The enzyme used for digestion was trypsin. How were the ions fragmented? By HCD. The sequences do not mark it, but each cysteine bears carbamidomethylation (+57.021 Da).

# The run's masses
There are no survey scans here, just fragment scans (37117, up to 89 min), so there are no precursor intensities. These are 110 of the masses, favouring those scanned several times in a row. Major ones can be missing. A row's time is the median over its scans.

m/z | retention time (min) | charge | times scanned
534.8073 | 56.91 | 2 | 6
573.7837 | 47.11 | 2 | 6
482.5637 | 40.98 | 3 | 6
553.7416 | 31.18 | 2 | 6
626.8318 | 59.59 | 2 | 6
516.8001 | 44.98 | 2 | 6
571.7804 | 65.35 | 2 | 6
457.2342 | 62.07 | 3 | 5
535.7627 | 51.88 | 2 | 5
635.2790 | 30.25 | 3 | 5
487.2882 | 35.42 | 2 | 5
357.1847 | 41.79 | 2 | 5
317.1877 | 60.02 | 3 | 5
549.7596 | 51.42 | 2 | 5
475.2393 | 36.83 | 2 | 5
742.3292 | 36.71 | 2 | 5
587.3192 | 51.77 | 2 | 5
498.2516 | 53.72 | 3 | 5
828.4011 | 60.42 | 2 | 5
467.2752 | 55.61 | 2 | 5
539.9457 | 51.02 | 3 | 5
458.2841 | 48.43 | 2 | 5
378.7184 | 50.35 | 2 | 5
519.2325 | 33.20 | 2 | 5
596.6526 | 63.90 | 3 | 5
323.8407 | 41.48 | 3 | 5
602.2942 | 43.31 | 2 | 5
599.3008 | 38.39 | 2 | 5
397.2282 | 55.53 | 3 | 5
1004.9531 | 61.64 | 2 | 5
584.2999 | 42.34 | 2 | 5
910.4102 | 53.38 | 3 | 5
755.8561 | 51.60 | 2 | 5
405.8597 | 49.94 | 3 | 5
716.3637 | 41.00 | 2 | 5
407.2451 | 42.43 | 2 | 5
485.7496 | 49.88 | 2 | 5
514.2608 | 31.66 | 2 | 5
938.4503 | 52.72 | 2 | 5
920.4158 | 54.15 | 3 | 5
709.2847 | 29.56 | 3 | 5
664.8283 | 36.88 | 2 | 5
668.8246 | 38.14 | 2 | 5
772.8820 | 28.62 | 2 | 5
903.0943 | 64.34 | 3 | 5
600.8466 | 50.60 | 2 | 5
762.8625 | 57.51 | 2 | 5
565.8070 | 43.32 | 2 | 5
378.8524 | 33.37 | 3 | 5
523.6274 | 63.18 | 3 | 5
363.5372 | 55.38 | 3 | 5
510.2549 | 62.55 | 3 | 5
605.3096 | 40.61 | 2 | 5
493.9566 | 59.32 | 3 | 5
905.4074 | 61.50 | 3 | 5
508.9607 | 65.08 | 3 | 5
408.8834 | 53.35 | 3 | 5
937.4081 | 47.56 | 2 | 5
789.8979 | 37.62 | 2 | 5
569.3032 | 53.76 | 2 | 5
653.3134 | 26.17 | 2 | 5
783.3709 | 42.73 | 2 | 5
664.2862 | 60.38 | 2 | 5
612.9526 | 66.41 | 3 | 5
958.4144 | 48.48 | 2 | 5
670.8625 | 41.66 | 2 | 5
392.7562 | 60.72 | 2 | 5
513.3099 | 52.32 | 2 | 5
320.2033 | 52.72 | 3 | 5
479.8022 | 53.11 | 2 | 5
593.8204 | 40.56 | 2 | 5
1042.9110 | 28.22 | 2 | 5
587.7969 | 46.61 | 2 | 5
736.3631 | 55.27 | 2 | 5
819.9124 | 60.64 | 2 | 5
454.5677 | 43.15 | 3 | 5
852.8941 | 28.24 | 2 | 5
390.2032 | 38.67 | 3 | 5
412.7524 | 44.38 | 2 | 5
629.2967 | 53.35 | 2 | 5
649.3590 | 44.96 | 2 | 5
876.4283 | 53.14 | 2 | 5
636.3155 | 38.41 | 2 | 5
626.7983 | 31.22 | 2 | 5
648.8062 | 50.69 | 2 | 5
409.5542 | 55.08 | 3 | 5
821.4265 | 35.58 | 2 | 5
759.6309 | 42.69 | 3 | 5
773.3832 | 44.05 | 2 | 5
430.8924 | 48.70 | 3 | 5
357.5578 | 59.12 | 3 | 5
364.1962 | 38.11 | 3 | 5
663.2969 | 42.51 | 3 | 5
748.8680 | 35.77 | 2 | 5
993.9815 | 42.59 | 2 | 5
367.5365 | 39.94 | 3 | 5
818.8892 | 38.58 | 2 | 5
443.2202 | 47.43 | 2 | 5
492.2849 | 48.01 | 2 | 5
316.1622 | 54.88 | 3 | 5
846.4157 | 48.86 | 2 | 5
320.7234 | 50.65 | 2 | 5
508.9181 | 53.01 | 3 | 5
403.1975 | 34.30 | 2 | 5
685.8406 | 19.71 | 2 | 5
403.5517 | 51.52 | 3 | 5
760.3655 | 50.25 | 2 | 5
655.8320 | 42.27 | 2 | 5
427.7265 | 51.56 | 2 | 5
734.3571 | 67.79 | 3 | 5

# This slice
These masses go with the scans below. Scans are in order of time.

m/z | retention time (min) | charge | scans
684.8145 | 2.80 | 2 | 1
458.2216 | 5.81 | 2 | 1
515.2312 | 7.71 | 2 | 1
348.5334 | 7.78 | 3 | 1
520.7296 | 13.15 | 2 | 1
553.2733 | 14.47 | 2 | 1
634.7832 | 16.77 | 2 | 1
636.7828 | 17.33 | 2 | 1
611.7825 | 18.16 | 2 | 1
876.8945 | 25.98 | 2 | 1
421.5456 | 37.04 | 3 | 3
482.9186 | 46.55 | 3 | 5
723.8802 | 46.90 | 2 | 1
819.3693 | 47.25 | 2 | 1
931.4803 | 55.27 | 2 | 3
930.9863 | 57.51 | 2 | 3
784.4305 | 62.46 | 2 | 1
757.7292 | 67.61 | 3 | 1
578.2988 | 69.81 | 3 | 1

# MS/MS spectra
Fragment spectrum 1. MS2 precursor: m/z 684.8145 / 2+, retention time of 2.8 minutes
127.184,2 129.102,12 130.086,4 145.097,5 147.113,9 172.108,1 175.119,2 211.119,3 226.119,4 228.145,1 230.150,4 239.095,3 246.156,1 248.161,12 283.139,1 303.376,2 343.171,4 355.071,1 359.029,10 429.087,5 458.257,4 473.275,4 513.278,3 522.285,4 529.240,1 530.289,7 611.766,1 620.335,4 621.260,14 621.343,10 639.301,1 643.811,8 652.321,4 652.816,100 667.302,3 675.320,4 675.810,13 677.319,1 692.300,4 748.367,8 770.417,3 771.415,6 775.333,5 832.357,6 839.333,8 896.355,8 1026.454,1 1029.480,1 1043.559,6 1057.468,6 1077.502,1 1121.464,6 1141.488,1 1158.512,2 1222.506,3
What it could be:
1. ARDYDAM[+15.9949]GPQTK | 99%
Peak assignments: {"129.102": "y1-H2O", "130.086": "y1-NH3", "147.113": "y1", "211.119": "b2-NH3", "228.145": "b2", "230.150": "y2-H2O", "248.161": "y2", "283.139": "int. GPQ", "343.171": "b3", "473.275": "y4", "530.289": "y5", "611.766": "b11²⁺", "621.260": "b5", "652.816": "precursor-CH4SO²⁺", "675.810": "precursor-H2O²⁺", "677.319": "y6", "692.300": "b6", "748.367": "y7", "775.333": "b7-CH4SO", "832.357": "b8-CH4SO", "839.333": "b7", "896.355": "b8", "1026.454": "y9", "1057.468": "b10-CH4SO", "1121.464": "b10", "1141.488": "y10", "1158.512": "b11-CH4SO", "1222.506": "b11"}

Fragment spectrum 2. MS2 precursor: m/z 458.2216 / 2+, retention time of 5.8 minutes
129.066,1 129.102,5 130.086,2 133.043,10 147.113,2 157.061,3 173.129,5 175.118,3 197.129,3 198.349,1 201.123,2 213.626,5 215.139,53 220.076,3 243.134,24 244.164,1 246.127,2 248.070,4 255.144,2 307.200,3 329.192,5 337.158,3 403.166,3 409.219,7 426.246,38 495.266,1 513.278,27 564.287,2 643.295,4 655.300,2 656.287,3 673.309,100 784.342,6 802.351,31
What it could be:
1. LECSPGPR | 99%
Peak assignments: {"133.043": "imm(C(cam))", "175.118": "y1", "213.626": "y4²⁺", "215.139": "a2", "220.076": "int. CS-CO", "243.134": "b2", "248.070": "int. CS", "255.144": "y2-NH3", "329.192": "y3", "337.158": "y6²⁺", "403.166": "b3", "409.219": "y4-NH3", "426.246": "y4", "495.266": "y5-H2O", "513.278": "y5", "655.300": "y6-H2O", "656.287": "y6-NH3", "673.309": "y6", "784.342": "y7-H2O", "802.351": "y7"}

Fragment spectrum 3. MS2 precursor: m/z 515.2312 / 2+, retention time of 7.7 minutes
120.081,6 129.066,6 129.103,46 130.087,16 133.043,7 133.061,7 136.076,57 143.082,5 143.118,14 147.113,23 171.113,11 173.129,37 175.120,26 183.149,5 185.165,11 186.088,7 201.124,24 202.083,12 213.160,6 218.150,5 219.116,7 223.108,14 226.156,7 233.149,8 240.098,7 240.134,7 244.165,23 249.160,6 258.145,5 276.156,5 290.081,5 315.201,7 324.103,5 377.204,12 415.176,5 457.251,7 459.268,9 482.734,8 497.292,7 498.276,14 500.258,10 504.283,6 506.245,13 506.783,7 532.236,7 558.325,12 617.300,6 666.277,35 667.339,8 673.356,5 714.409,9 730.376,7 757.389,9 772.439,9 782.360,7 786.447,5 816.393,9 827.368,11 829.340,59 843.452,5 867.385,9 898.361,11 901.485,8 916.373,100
What it could be:
1. ISYCETEK | 99%
Peak assignments: {"129.103": "y1-H2O", "130.087": "y1-NH3", "133.043": "imm(C(cam))", "136.076": "imm(Y)", "147.113": "y1", "173.129": "a2", "201.124": "b2", "258.145": "y2-H2O", "276.156": "y2", "290.081": "int. CE", "324.103": "int. YC", "377.204": "y3", "415.176": "y6²⁺", "506.245": "y4", "666.277": "y5", "829.340": "y6", "898.361": "y7-H2O", "916.373": "y7"}

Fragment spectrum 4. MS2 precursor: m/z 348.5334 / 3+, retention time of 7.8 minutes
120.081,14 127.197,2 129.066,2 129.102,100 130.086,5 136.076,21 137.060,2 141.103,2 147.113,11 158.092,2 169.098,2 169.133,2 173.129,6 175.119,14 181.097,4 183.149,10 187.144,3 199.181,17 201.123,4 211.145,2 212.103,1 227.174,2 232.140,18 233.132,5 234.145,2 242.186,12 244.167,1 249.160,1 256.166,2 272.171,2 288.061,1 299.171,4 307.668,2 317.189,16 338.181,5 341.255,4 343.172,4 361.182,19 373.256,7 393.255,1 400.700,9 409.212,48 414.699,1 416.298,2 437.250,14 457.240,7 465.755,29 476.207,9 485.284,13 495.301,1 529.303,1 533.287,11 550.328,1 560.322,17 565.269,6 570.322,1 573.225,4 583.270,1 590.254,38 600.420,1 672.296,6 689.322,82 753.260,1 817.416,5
What it could be:
1. LLKVNDEGR | 99%
Peak assignments: {"158.092": "y1-NH3", "169.133": "b3-H2O²⁺", "175.119": "y1", "181.097": "y3²⁺", "199.181": "a2", "227.174": "b2", "232.140": "y2", "242.186": "int. LK", "341.255": "int. LKV", "343.172": "y3-H2O", "361.182": "y3", "400.700": "y7-NH3²⁺", "409.212": "y7²⁺", "457.240": "y8-NH3²⁺", "465.755": "y8²⁺", "476.207": "y4", "573.225": "y5-NH3", "590.254": "y5", "672.296": "y6-NH3", "689.322": "y6", "817.416": "y7"}

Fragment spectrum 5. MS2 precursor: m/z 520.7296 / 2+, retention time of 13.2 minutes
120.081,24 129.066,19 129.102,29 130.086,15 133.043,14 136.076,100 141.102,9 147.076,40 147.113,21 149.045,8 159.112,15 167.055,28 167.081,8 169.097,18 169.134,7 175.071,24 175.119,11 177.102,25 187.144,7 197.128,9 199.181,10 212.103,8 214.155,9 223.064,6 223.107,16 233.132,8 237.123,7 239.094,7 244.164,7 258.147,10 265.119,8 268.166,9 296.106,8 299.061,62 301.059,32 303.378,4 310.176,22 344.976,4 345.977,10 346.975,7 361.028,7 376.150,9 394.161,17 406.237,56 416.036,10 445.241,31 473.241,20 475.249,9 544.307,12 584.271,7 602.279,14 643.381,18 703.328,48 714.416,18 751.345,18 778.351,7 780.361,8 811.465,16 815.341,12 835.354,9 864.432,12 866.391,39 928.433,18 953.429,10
What it could be:
1. SSYTEYYK | 90%
Peak assignments: {"129.102": "y1-H2O", "130.086": "y1-NH3", "136.076": "imm(Y)", "147.076": "a2", "147.113": "y1", "175.071": "b2", "310.176": "y2", "376.150": "int. YTE-H2O", "394.161": "int. YTE", "473.241": "y3", "584.271": "y4-H2O", "602.279": "y4", "703.328": "y5", "866.391": "y6", "953.429": "y7"}

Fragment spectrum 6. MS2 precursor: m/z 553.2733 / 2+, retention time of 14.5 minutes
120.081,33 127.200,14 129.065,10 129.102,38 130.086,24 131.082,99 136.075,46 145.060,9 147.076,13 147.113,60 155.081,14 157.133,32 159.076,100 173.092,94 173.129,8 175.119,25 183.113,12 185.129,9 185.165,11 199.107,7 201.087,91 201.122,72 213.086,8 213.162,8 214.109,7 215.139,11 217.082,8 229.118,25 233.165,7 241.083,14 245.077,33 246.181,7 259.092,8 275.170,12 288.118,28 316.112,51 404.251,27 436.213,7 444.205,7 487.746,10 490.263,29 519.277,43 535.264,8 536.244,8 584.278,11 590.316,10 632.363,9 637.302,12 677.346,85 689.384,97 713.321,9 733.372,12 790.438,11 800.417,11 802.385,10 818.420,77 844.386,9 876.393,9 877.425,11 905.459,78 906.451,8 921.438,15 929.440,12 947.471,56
What it could be:
1. SAEEGLDSAVK | 99%
Peak assignments: {"129.102": "y1-H2O", "130.086": "y1-NH3", "131.082": "a2", "147.113": "y1", "159.076": "b2", "246.181": "y2", "288.118": "b3", "316.112": "int. EEG", "404.251": "y4", "519.277": "y5", "632.363": "y6", "689.384": "y7", "800.417": "y8-H2O", "818.420": "y8", "947.471": "y9"}

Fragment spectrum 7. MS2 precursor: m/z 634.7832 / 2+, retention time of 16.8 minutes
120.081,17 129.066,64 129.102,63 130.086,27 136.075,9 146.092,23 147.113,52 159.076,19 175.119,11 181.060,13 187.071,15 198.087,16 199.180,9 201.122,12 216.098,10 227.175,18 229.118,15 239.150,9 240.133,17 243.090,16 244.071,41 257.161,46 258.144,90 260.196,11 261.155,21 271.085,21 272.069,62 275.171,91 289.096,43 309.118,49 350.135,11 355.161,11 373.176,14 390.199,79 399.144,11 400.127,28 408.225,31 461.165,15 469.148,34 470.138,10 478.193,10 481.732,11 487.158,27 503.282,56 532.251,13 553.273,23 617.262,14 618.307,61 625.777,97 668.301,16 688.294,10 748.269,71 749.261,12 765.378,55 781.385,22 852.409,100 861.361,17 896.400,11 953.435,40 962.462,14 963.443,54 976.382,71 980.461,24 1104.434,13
What it could be:
1. QCQSFDIDQK | 99%
Peak assignments: {"120.081": "imm(F)", "129.102": "y1-H2O", "130.086": "y1-NH3", "147.113": "y1", "198.087": "int. QS-H2O", "201.122": "int. DI-CO", "216.098": "int. QS", "229.118": "int. DI", "257.161": "y2-H2O", "258.144": "y2-NH3", "271.085": "b2-H2O", "272.069": "b2-NH3", "275.171": "y2", "289.096": "b2", "350.135": "int. SFD", "390.199": "y3", "399.144": "b3-H2O", "400.127": "b3-NH3", "478.193": "int. QSFD", "481.732": "y8-H2O²⁺", "487.158": "b4-NH3", "503.282": "y4", "618.307": "y5", "625.777": "precursor-H2O²⁺", "748.269": "b6-H2O", "749.261": "b6-NH3", "765.378": "y6", "852.409": "y7", "861.361": "b7-H2O", "962.462": "y8-H2O", "963.443": "y8-NH3", "976.382": "b8-H2O", "980.461": "y8", "1104.434": "b9-H2O"}

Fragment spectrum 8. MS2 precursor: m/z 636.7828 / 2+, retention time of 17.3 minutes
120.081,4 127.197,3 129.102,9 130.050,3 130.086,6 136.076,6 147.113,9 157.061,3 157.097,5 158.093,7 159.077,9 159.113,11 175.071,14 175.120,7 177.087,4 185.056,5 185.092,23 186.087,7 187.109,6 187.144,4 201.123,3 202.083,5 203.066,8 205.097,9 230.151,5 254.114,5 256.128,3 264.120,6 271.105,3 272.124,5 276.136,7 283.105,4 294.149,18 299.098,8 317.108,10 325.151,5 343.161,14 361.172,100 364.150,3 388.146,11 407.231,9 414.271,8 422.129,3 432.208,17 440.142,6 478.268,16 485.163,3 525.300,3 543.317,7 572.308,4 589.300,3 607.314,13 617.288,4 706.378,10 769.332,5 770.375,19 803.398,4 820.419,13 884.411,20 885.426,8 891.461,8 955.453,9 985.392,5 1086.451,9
What it could be:
1. DSNANYEALM[+15.9949]K as its M+1 isotope | 99%
Peak assignments: {"129.102": "y1-H2O", "130.086": "y1-NH3", "136.076": "imm(Y)", "147.113": "y1", "175.071": "a2", "185.056": "b2-H2O", "203.066": "b2", "230.151": "y2-CH4SO", "276.136": "y2-H2O", "294.149": "y2", "299.098": "b3-H2O", "317.108": "b3", "364.150": "int. YEA", "388.146": "b4", "407.231": "y3", "414.271": "y4-CH4SO", "478.268": "y4", "485.163": "b5-NH3", "589.300": "y5-H2O", "607.314": "y5", "706.378": "y6-CH4SO", "770.375": "y6", "820.419": "y7-CH4SO", "884.411": "y7", "891.461": "y8-CH4SO", "955.453": "y8"}

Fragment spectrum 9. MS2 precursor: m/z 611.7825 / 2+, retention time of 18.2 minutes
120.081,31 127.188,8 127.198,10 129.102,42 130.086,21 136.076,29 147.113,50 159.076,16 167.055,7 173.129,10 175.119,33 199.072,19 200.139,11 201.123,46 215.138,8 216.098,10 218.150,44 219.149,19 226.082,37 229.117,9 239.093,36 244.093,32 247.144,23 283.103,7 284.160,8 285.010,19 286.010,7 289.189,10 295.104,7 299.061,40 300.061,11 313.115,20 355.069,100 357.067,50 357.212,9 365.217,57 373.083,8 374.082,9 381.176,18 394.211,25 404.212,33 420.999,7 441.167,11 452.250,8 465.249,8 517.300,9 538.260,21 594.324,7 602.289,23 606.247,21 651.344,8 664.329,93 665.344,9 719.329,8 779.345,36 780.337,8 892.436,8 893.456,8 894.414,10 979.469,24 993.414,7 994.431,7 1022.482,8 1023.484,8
What it could be:
1. ENSLDPDYAAK | 99%
Peak assignments: {"129.102": "y1-H2O", "130.086": "y1-NH3", "136.076": "imm(Y)", "147.113": "y1", "200.139": "y2-H2O", "201.123": "y2-NH3", "216.098": "a2", "218.150": "y2", "226.082": "b2-H2O", "244.093": "b2", "289.189": "y3", "313.115": "b3-H2O", "381.176": "y7-H2O²⁺", "452.250": "y4", "538.260": "y10-H2O²⁺", "664.329": "y6", "892.436": "y8", "979.469": "y9"}

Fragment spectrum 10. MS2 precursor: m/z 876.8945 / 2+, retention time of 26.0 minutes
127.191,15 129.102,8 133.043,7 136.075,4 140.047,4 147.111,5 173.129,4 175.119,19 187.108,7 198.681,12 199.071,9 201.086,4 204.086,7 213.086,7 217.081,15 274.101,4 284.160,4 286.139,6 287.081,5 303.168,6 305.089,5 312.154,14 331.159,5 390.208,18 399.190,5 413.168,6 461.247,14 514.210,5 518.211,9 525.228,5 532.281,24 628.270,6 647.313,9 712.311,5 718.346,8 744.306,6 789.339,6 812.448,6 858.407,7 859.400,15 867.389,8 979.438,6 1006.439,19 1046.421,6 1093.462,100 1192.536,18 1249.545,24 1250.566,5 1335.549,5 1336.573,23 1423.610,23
What it could be:
1. ESISSGVSQCADAASQR | 99%
Peak assignments: {"133.043": "imm(C(cam))", "175.119": "y1", "187.108": "int. VS", "199.071": "b2-H2O", "217.081": "b2", "312.154": "b3-H2O", "331.159": "int. SSGV", "390.208": "y3", "399.190": "b4-H2O", "461.247": "y4", "532.281": "y5", "647.313": "y6", "712.311": "y14²⁺", "718.346": "y7", "1006.439": "y9", "1093.462": "y10", "1192.536": "y11", "1249.545": "y12", "1336.573": "y13", "1423.610": "y14"}

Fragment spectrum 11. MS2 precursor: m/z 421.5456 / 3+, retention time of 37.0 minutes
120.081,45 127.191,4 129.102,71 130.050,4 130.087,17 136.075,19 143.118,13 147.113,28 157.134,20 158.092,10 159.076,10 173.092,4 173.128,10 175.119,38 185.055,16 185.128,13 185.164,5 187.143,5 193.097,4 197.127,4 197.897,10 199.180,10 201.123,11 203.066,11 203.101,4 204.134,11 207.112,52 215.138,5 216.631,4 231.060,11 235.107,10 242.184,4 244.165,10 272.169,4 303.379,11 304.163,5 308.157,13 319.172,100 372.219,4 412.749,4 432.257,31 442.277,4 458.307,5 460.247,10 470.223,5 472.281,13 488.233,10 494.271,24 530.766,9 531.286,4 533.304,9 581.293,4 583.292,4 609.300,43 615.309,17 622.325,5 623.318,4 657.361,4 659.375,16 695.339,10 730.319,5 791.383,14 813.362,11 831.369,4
What it could be:
1. DDIKEETIGSR | 99%
Peak assignments: {"158.092": "y1-NH3", "175.119": "y1", "203.066": "a2", "216.631": "y4²⁺", "231.060": "b2", "319.172": "y3", "432.257": "y4", "460.247": "y8²⁺", "488.233": "int. KEET", "533.304": "y5", "730.319": "b6", "791.383": "y7", "813.362": "b7-H2O", "831.369": "b7"}

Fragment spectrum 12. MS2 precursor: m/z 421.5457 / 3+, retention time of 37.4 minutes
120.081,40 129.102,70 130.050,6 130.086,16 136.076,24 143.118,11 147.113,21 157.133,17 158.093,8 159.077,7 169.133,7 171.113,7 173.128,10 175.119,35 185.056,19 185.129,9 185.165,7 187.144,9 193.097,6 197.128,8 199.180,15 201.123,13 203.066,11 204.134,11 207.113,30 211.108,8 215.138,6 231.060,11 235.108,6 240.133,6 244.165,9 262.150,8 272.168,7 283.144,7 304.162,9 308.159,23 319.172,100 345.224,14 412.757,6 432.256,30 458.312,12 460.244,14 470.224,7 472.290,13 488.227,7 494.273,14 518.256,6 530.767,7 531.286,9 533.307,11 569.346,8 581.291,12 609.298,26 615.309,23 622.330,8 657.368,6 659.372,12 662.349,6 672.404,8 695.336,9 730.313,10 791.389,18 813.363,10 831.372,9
The same precursor as scan 11 and at about the same time. Shared peaks include that scan's b2, b7, y1, y3, y4, y5, y7 and y8²⁺.
What it could be:
1. DDIKEETIGSR | 99%
Peak assignments: {"158.093": "y1-NH3", "175.119": "y1", "203.066": "a2", "231.060": "b2", "262.150": "y2", "319.172": "y3", "432.256": "y4", "460.244": "y8²⁺", "533.307": "y5", "662.349": "y6", "791.389": "y7", "813.363": "b7-H2O", "831.372": "b7"}

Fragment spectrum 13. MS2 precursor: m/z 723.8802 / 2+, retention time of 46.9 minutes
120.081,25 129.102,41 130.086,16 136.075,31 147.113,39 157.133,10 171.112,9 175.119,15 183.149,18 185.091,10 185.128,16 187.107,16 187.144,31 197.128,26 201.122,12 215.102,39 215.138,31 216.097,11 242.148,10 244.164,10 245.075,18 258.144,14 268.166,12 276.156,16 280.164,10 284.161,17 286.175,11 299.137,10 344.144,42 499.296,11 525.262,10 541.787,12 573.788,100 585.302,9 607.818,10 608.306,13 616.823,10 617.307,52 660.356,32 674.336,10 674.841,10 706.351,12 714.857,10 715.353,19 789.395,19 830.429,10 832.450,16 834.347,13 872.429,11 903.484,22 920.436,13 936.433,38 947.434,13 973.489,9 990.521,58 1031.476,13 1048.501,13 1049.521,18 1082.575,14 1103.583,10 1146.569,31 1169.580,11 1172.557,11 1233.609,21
What it could be:
1. VDELSANNSKLEK | 99%
Peak assignments: {"129.102": "y1-H2O", "130.086": "y1-NH3", "147.113": "y1", "187.107": "a2", "215.102": "b2", "258.144": "y2-H2O", "276.156": "y2", "344.144": "b3", "607.818": "y11-H2O²⁺", "616.823": "y11²⁺", "674.336": "y12²⁺", "674.841": "y12²⁺ iso1", "715.353": "precursor-NH3²⁺", "832.450": "y7", "903.484": "y8", "973.489": "y9-NH3", "990.521": "y9"}

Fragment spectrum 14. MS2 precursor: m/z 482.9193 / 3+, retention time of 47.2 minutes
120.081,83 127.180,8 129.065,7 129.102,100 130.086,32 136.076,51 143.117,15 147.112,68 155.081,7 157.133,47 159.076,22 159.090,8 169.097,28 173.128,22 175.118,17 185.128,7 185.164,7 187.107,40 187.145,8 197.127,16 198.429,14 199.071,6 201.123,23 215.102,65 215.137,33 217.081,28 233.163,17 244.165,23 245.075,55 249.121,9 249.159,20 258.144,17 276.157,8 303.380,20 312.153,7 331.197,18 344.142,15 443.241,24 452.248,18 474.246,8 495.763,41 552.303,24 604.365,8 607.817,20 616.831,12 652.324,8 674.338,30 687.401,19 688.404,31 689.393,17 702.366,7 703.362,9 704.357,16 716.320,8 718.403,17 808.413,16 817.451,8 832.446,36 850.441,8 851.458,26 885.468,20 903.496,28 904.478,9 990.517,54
The same neutral mass as scan 13, in a different charge state and at about the same time. Shared peaks include scan 13's b3, y1, y2, y7, y8, y9, y11²⁺ and y12²⁺.
What it could be:
1. VDELSANNSKLEK | 99%
Peak assignments: {"129.102": "y1-H2O", "130.086": "y1-NH3", "147.112": "y1", "187.107": "a2", "215.102": "b2", "258.144": "y2-H2O", "276.157": "y2", "344.142": "b3", "443.241": "y8-H2O²⁺", "452.248": "y8²⁺", "495.763": "y9²⁺", "552.303": "y10²⁺", "604.365": "y5", "607.817": "y11-H2O²⁺", "616.831": "y11²⁺", "674.338": "y12²⁺", "718.403": "y6", "832.446": "y7", "885.468": "y8-H2O", "903.496": "y8", "990.517": "y9"}

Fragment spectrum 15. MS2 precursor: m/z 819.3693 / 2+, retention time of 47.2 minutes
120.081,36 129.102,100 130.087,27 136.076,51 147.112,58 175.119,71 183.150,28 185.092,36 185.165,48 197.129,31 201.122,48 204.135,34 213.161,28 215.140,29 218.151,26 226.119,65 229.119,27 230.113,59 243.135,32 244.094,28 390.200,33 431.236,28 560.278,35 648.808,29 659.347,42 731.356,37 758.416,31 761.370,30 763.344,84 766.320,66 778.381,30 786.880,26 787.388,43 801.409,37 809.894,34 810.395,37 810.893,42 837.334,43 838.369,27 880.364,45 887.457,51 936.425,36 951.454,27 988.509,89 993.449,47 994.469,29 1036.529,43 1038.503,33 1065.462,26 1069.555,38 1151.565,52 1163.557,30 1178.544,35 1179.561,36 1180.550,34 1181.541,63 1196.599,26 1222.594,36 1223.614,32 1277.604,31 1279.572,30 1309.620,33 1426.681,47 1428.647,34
What it could be:
1. DPM[+15.9949]NGLLNPDDYEK as its M+1 isotope | 85%
Peak assignments: {"129.102": "y1-H2O", "130.087": "y1-NH3", "136.076": "imm(Y)", "147.112": "y1", "185.092": "a2", "766.320": "y6", "880.364": "y7", "993.449": "y8", "1065.462": "b10-H2O", "1163.557": "y10", "1277.604": "y11"}

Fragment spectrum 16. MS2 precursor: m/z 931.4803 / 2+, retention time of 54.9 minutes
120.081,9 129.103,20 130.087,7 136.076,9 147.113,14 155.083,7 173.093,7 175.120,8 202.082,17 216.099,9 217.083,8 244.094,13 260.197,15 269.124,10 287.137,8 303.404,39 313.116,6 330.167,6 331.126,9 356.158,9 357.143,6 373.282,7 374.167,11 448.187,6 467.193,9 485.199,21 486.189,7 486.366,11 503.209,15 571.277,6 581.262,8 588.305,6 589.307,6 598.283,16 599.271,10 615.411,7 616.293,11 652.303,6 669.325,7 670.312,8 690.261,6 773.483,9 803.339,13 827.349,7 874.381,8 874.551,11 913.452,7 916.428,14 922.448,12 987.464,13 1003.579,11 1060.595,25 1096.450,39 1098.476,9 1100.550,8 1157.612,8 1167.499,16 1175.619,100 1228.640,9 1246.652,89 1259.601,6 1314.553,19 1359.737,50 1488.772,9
What it could be:
1. ATNSELAN[+0.9840]GETSAELIIK | 99%
Peak assignments: {"129.103": "y1-H2O", "130.087": "y1-NH3", "147.113": "y1", "155.083": "b2-H2O", "173.093": "b2", "202.082": "int. NS", "216.099": "int. TN", "217.083": "int. SE", "244.094": "int. AN[+0.9840]G", "260.197": "y2", "269.124": "b3-H2O", "287.137": "b3", "313.116": "int. NSE-H2O", "330.167": "int. SEL", "331.126": "int. NSE", "356.158": "b4-H2O", "357.143": "b4-NH3", "373.282": "y3", "374.167": "b4", "485.199": "b5-H2O", "486.189": "b5-NH3", "486.366": "y4", "503.209": "b5", "588.305": "y11²⁺", "598.283": "b6-H2O", "599.271": "b6-NH3", "615.411": "y5", "616.293": "b6", "669.325": "b7-H2O", "670.312": "b7-NH3", "773.483": "y7", "1003.579": "y9", "1060.595": "y10", "1157.612": "y11-H2O", "1175.619": "y11", "1228.640": "y12-H2O", "1246.652": "y12", "1359.737": "y13", "1488.772": "y14"}

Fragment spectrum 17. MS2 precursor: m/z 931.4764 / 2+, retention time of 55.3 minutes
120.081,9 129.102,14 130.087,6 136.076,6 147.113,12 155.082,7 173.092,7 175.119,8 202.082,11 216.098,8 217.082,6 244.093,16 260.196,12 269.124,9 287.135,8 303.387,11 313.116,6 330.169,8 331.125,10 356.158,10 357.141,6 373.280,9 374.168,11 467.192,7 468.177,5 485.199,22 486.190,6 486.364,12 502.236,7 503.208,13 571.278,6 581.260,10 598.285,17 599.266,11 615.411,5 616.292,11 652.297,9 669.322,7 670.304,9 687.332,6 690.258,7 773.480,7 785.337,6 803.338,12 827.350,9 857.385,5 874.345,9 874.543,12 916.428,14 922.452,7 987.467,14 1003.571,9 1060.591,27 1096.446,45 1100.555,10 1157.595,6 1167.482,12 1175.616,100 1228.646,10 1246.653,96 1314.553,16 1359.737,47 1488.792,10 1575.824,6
Same precursor as scan 16 and at about the same time. Recurring here: scan 16's y5, y7, y9, y10, y11, y12, y13 and y14.
What it could be:
1. ATNSELAN[+0.9840]GETSAELIIK | 99%
Peak assignments: {"129.102": "y1-H2O", "130.087": "y1-NH3", "147.113": "y1", "155.082": "b2-H2O", "173.092": "b2", "202.082": "int. NS", "216.098": "int. TN", "217.082": "int. SE", "244.093": "int. AN[+0.9840]G", "260.196": "y2", "269.124": "b3-H2O", "287.135": "b3", "313.116": "int. NSE-H2O", "331.125": "int. NSE", "356.158": "b4-H2O", "357.141": "b4-NH3", "373.280": "y3", "374.168": "b4", "485.199": "b5-H2O", "486.190": "b5-NH3", "486.364": "y4", "503.208": "b5", "598.285": "b6-H2O", "599.266": "b6-NH3", "615.411": "y5", "616.292": "b6", "669.322": "b7-H2O", "670.304": "b7-NH3", "687.332": "b7", "773.480": "y7", "785.337": "b8-NH3", "1003.571": "y9", "1060.591": "y10", "1157.595": "y11-H2O", "1175.616": "y11", "1228.646": "y12-H2O", "1246.653": "y12", "1359.737": "y13", "1488.792": "y14", "1575.824": "y15"}

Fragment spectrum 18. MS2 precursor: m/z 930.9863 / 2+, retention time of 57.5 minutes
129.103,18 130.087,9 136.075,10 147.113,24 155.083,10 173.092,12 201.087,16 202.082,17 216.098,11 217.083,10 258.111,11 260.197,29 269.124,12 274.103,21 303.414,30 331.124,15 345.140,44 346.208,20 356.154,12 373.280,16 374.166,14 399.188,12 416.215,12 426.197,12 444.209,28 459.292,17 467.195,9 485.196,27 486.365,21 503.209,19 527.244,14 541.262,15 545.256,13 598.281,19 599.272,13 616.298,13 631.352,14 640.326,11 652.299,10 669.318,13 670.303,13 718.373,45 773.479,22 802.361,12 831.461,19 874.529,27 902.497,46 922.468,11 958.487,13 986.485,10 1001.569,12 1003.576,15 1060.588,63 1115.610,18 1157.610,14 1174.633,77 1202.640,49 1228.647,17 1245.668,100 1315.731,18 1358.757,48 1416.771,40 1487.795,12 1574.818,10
Against scan 17, this peptide measures about 0.98 Da lighter. Recurring here: scan 17's b6, y1, y2, y3, y4, y7, y9 and y10. Shifted by that mass: scan 17's y11 to 1174.633, y12 to 1245.668, y13 to 1358.757, y14 to 1487.795, y15 to 1574.818.
What it could be:
1. ATNSELANGETSAELIIK | 99%
Peak assignments: {"129.103": "y1-H2O", "130.087": "y1-NH3", "147.113": "y1", "155.083": "b2-H2O", "173.092": "b2", "201.087": "int. AE", "202.082": "int. NS", "216.098": "int. TN", "217.083": "int. SE", "260.197": "y2", "269.124": "b3-H2O", "331.124": "int. NSE", "356.154": "b4-H2O", "373.280": "y3", "374.166": "b4", "444.209": "int. NSEL", "485.196": "b5-H2O", "486.365": "y4", "503.209": "b5", "598.281": "b6-H2O", "599.272": "b6-NH3", "616.298": "b6", "669.318": "b7-H2O", "670.303": "b7-NH3", "773.479": "y7", "874.529": "y8", "922.468": "precursor-NH3²⁺", "1003.576": "y9", "1060.588": "y10", "1157.610": "y11-NH3", "1174.633": "y11", "1228.647": "y12-NH3", "1245.668": "y12", "1358.757": "y13", "1487.795": "y14", "1574.818": "y15"}

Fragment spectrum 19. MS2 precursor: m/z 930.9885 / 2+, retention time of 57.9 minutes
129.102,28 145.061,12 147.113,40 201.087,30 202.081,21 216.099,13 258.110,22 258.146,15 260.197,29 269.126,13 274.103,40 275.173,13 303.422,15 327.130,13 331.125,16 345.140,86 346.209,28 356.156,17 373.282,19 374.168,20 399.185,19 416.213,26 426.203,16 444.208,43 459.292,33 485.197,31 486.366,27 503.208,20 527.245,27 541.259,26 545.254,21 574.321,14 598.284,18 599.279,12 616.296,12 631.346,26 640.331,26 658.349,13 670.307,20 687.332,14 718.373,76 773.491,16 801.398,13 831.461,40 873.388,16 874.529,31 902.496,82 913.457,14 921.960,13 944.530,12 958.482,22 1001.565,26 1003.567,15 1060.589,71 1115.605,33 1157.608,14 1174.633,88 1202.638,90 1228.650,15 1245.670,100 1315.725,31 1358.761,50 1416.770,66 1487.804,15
The same precursor as scan 18 and at about the same time. Recurring here: that scan's y4, y8, y9, y10, y11, y12, y13 and y14.
What it could be:
1. ATNSELANGETSAELIIK | 90%
Peak assignments: {"129.102": "y1-H2O", "147.113": "y1", "260.197": "y2", "269.126": "b3-H2O", "331.125": "int. NSE", "356.156": "b4-H2O", "373.282": "y3", "374.168": "b4", "485.197": "b5-H2O", "486.366": "y4", "503.208": "b5", "598.284": "b6-H2O", "616.296": "b6", "670.307": "b7-NH3", "687.332": "b7", "874.529": "y8", "1003.567": "y9", "1060.589": "y10", "1157.608": "y11-NH3", "1174.633": "y11", "1228.650": "y12-NH3", "1245.670": "y12", "1358.761": "y13", "1487.804": "y14"}
Likely also present: SGEAVTLSNVAISGDIAQK/2 at m/z 930.49, with b2 145.061, b3 274.103, y2 275.173, b4 345.140, y3 346.209, b5 444.208, y4 459.292, b6 545.254, y5 574.321, y6 631.346, y7 718.373, y8 831.461, y9 902.496, b10 958.482, y10 1001.565, y11 1115.605, y12 1202.638, y13 1315.725, y14 1416.770

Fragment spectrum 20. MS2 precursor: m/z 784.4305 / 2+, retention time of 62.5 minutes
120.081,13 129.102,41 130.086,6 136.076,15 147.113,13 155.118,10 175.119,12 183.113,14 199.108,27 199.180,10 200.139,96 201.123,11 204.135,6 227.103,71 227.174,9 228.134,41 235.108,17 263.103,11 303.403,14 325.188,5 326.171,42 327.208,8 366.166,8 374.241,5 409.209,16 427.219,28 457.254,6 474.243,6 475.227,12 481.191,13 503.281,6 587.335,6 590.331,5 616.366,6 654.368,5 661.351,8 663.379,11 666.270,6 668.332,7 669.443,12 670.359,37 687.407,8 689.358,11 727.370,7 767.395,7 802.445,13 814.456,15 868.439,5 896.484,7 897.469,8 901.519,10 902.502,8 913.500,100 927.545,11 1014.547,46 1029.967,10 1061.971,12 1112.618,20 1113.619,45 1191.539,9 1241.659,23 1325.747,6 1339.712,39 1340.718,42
What it could be:
1. NIVEGQINLLNANR | 98%
Peak assignments: {"175.119": "y1", "200.139": "a2", "228.134": "b2", "327.208": "b3", "474.243": "y4", "587.335": "y5", "814.456": "y7", "868.439": "b8", "927.545": "y8", "1112.618": "y10", "1241.659": "y11", "1340.718": "y12"}
Likely also present: NLPEVTPEALEQVK/2 at m/z 783.92, with y1 147.113, b3 325.188, y3 374.241, y4 503.281, y5 616.366, y6 687.407, y8 913.500, y9 1014.547, y10 1113.619, y12 1339.712

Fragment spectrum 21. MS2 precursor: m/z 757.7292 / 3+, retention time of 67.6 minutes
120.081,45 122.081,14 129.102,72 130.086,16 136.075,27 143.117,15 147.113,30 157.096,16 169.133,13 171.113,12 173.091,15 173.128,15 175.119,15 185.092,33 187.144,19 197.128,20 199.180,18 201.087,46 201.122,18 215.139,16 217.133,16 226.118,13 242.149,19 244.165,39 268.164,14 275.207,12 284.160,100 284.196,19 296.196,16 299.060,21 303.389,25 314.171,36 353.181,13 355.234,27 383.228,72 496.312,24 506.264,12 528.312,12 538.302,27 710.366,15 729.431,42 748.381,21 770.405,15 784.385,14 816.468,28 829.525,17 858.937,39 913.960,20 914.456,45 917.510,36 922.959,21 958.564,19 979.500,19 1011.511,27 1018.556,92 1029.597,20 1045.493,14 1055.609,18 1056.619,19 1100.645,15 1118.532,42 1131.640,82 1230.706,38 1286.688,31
What it could be:
1. EAIIQSEDVGEAAEGAEALIKK | 99%
Peak assignments: {"129.102": "y1-H2O", "130.086": "y1-NH3", "147.113": "y1", "173.091": "a2", "201.087": "b2", "275.207": "y2", "314.171": "b3", "355.234": "int. IIQ", "829.525": "y8", "858.937": "y17²⁺", "913.960": "y18-H2O²⁺", "914.456": "y18-NH3²⁺", "922.959": "y18²⁺", "958.564": "y9", "979.500": "y19²⁺", "1029.597": "y10", "1100.645": "y11", "1286.688": "y13"}
Likely also present: SPVVITTSPGLAFPK/2 at m/z 757.44, with b2 185.092, y2 244.165, b3 284.160, b4 383.228, b5 496.312, y7 729.431, y9 917.510, y10 1018.556, y11 1131.640, y12 1230.706

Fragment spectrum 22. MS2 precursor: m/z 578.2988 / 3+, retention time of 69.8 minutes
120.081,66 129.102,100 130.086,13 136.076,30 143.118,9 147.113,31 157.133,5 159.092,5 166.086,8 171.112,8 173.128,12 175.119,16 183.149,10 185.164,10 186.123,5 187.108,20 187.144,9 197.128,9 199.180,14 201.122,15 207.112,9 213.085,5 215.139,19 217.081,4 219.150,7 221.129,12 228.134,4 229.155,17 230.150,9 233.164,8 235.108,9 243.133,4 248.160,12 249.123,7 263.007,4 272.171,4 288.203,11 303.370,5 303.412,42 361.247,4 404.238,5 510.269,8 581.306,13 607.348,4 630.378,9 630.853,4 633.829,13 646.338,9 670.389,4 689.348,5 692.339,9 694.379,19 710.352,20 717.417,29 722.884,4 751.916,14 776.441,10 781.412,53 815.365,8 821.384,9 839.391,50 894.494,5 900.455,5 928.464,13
What it could be:
1. KSFFAEEISSM[+15.9949]VLTK | 99%
Peak assignments: {"120.081": "imm(F)", "129.102": "y1-H2O", "130.086": "y1-NH3", "147.113": "y1", "230.150": "y2-H2O", "248.160": "y2", "361.247": "y3", "510.269": "b4", "581.306": "b5", "607.348": "y5", "630.378": "y6-CH4SO", "692.339": "b6-H2O", "694.379": "y6", "710.352": "b6", "717.417": "y7-CH4SO", "781.412": "y7", "821.384": "b7-H2O", "839.391": "b7", "894.494": "y8"}

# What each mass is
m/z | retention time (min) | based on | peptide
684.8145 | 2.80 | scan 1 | ARDYDAM[+15.9949]GPQTK
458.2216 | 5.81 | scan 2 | LECSPGPR
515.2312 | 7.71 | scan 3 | ISYCETEK
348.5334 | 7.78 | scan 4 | LLKVNDEGR
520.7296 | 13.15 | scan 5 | SSYTEYYK
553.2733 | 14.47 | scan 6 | SAEEGLDSAVK
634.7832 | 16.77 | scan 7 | QCQSFDIDQK
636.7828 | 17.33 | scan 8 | DSNANYEALM[+15.9949]K as its M+1 isotope
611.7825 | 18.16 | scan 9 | ENSLDPDYAAK
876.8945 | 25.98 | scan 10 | ESISSGVSQCADAASQR
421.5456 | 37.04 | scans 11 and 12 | DDIKEETIGSR
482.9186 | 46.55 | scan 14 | VDELSANNSKLEK
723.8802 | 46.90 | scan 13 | VDELSANNSKLEK
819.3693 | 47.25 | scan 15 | DPM[+15.9949]NGLLNPDDYEK as its M+1 isotope
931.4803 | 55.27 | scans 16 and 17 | ATNSELAN[+0.9840]GETSAELIIK
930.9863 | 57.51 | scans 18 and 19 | ATNSELANGETSAELIIK
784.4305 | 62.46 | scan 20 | NIVEGQINLLNANR
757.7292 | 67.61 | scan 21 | EAIIQSEDVGEAAEGAEALIKK
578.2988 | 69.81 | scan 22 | KSFFAEEISSM[+15.9949]VLTK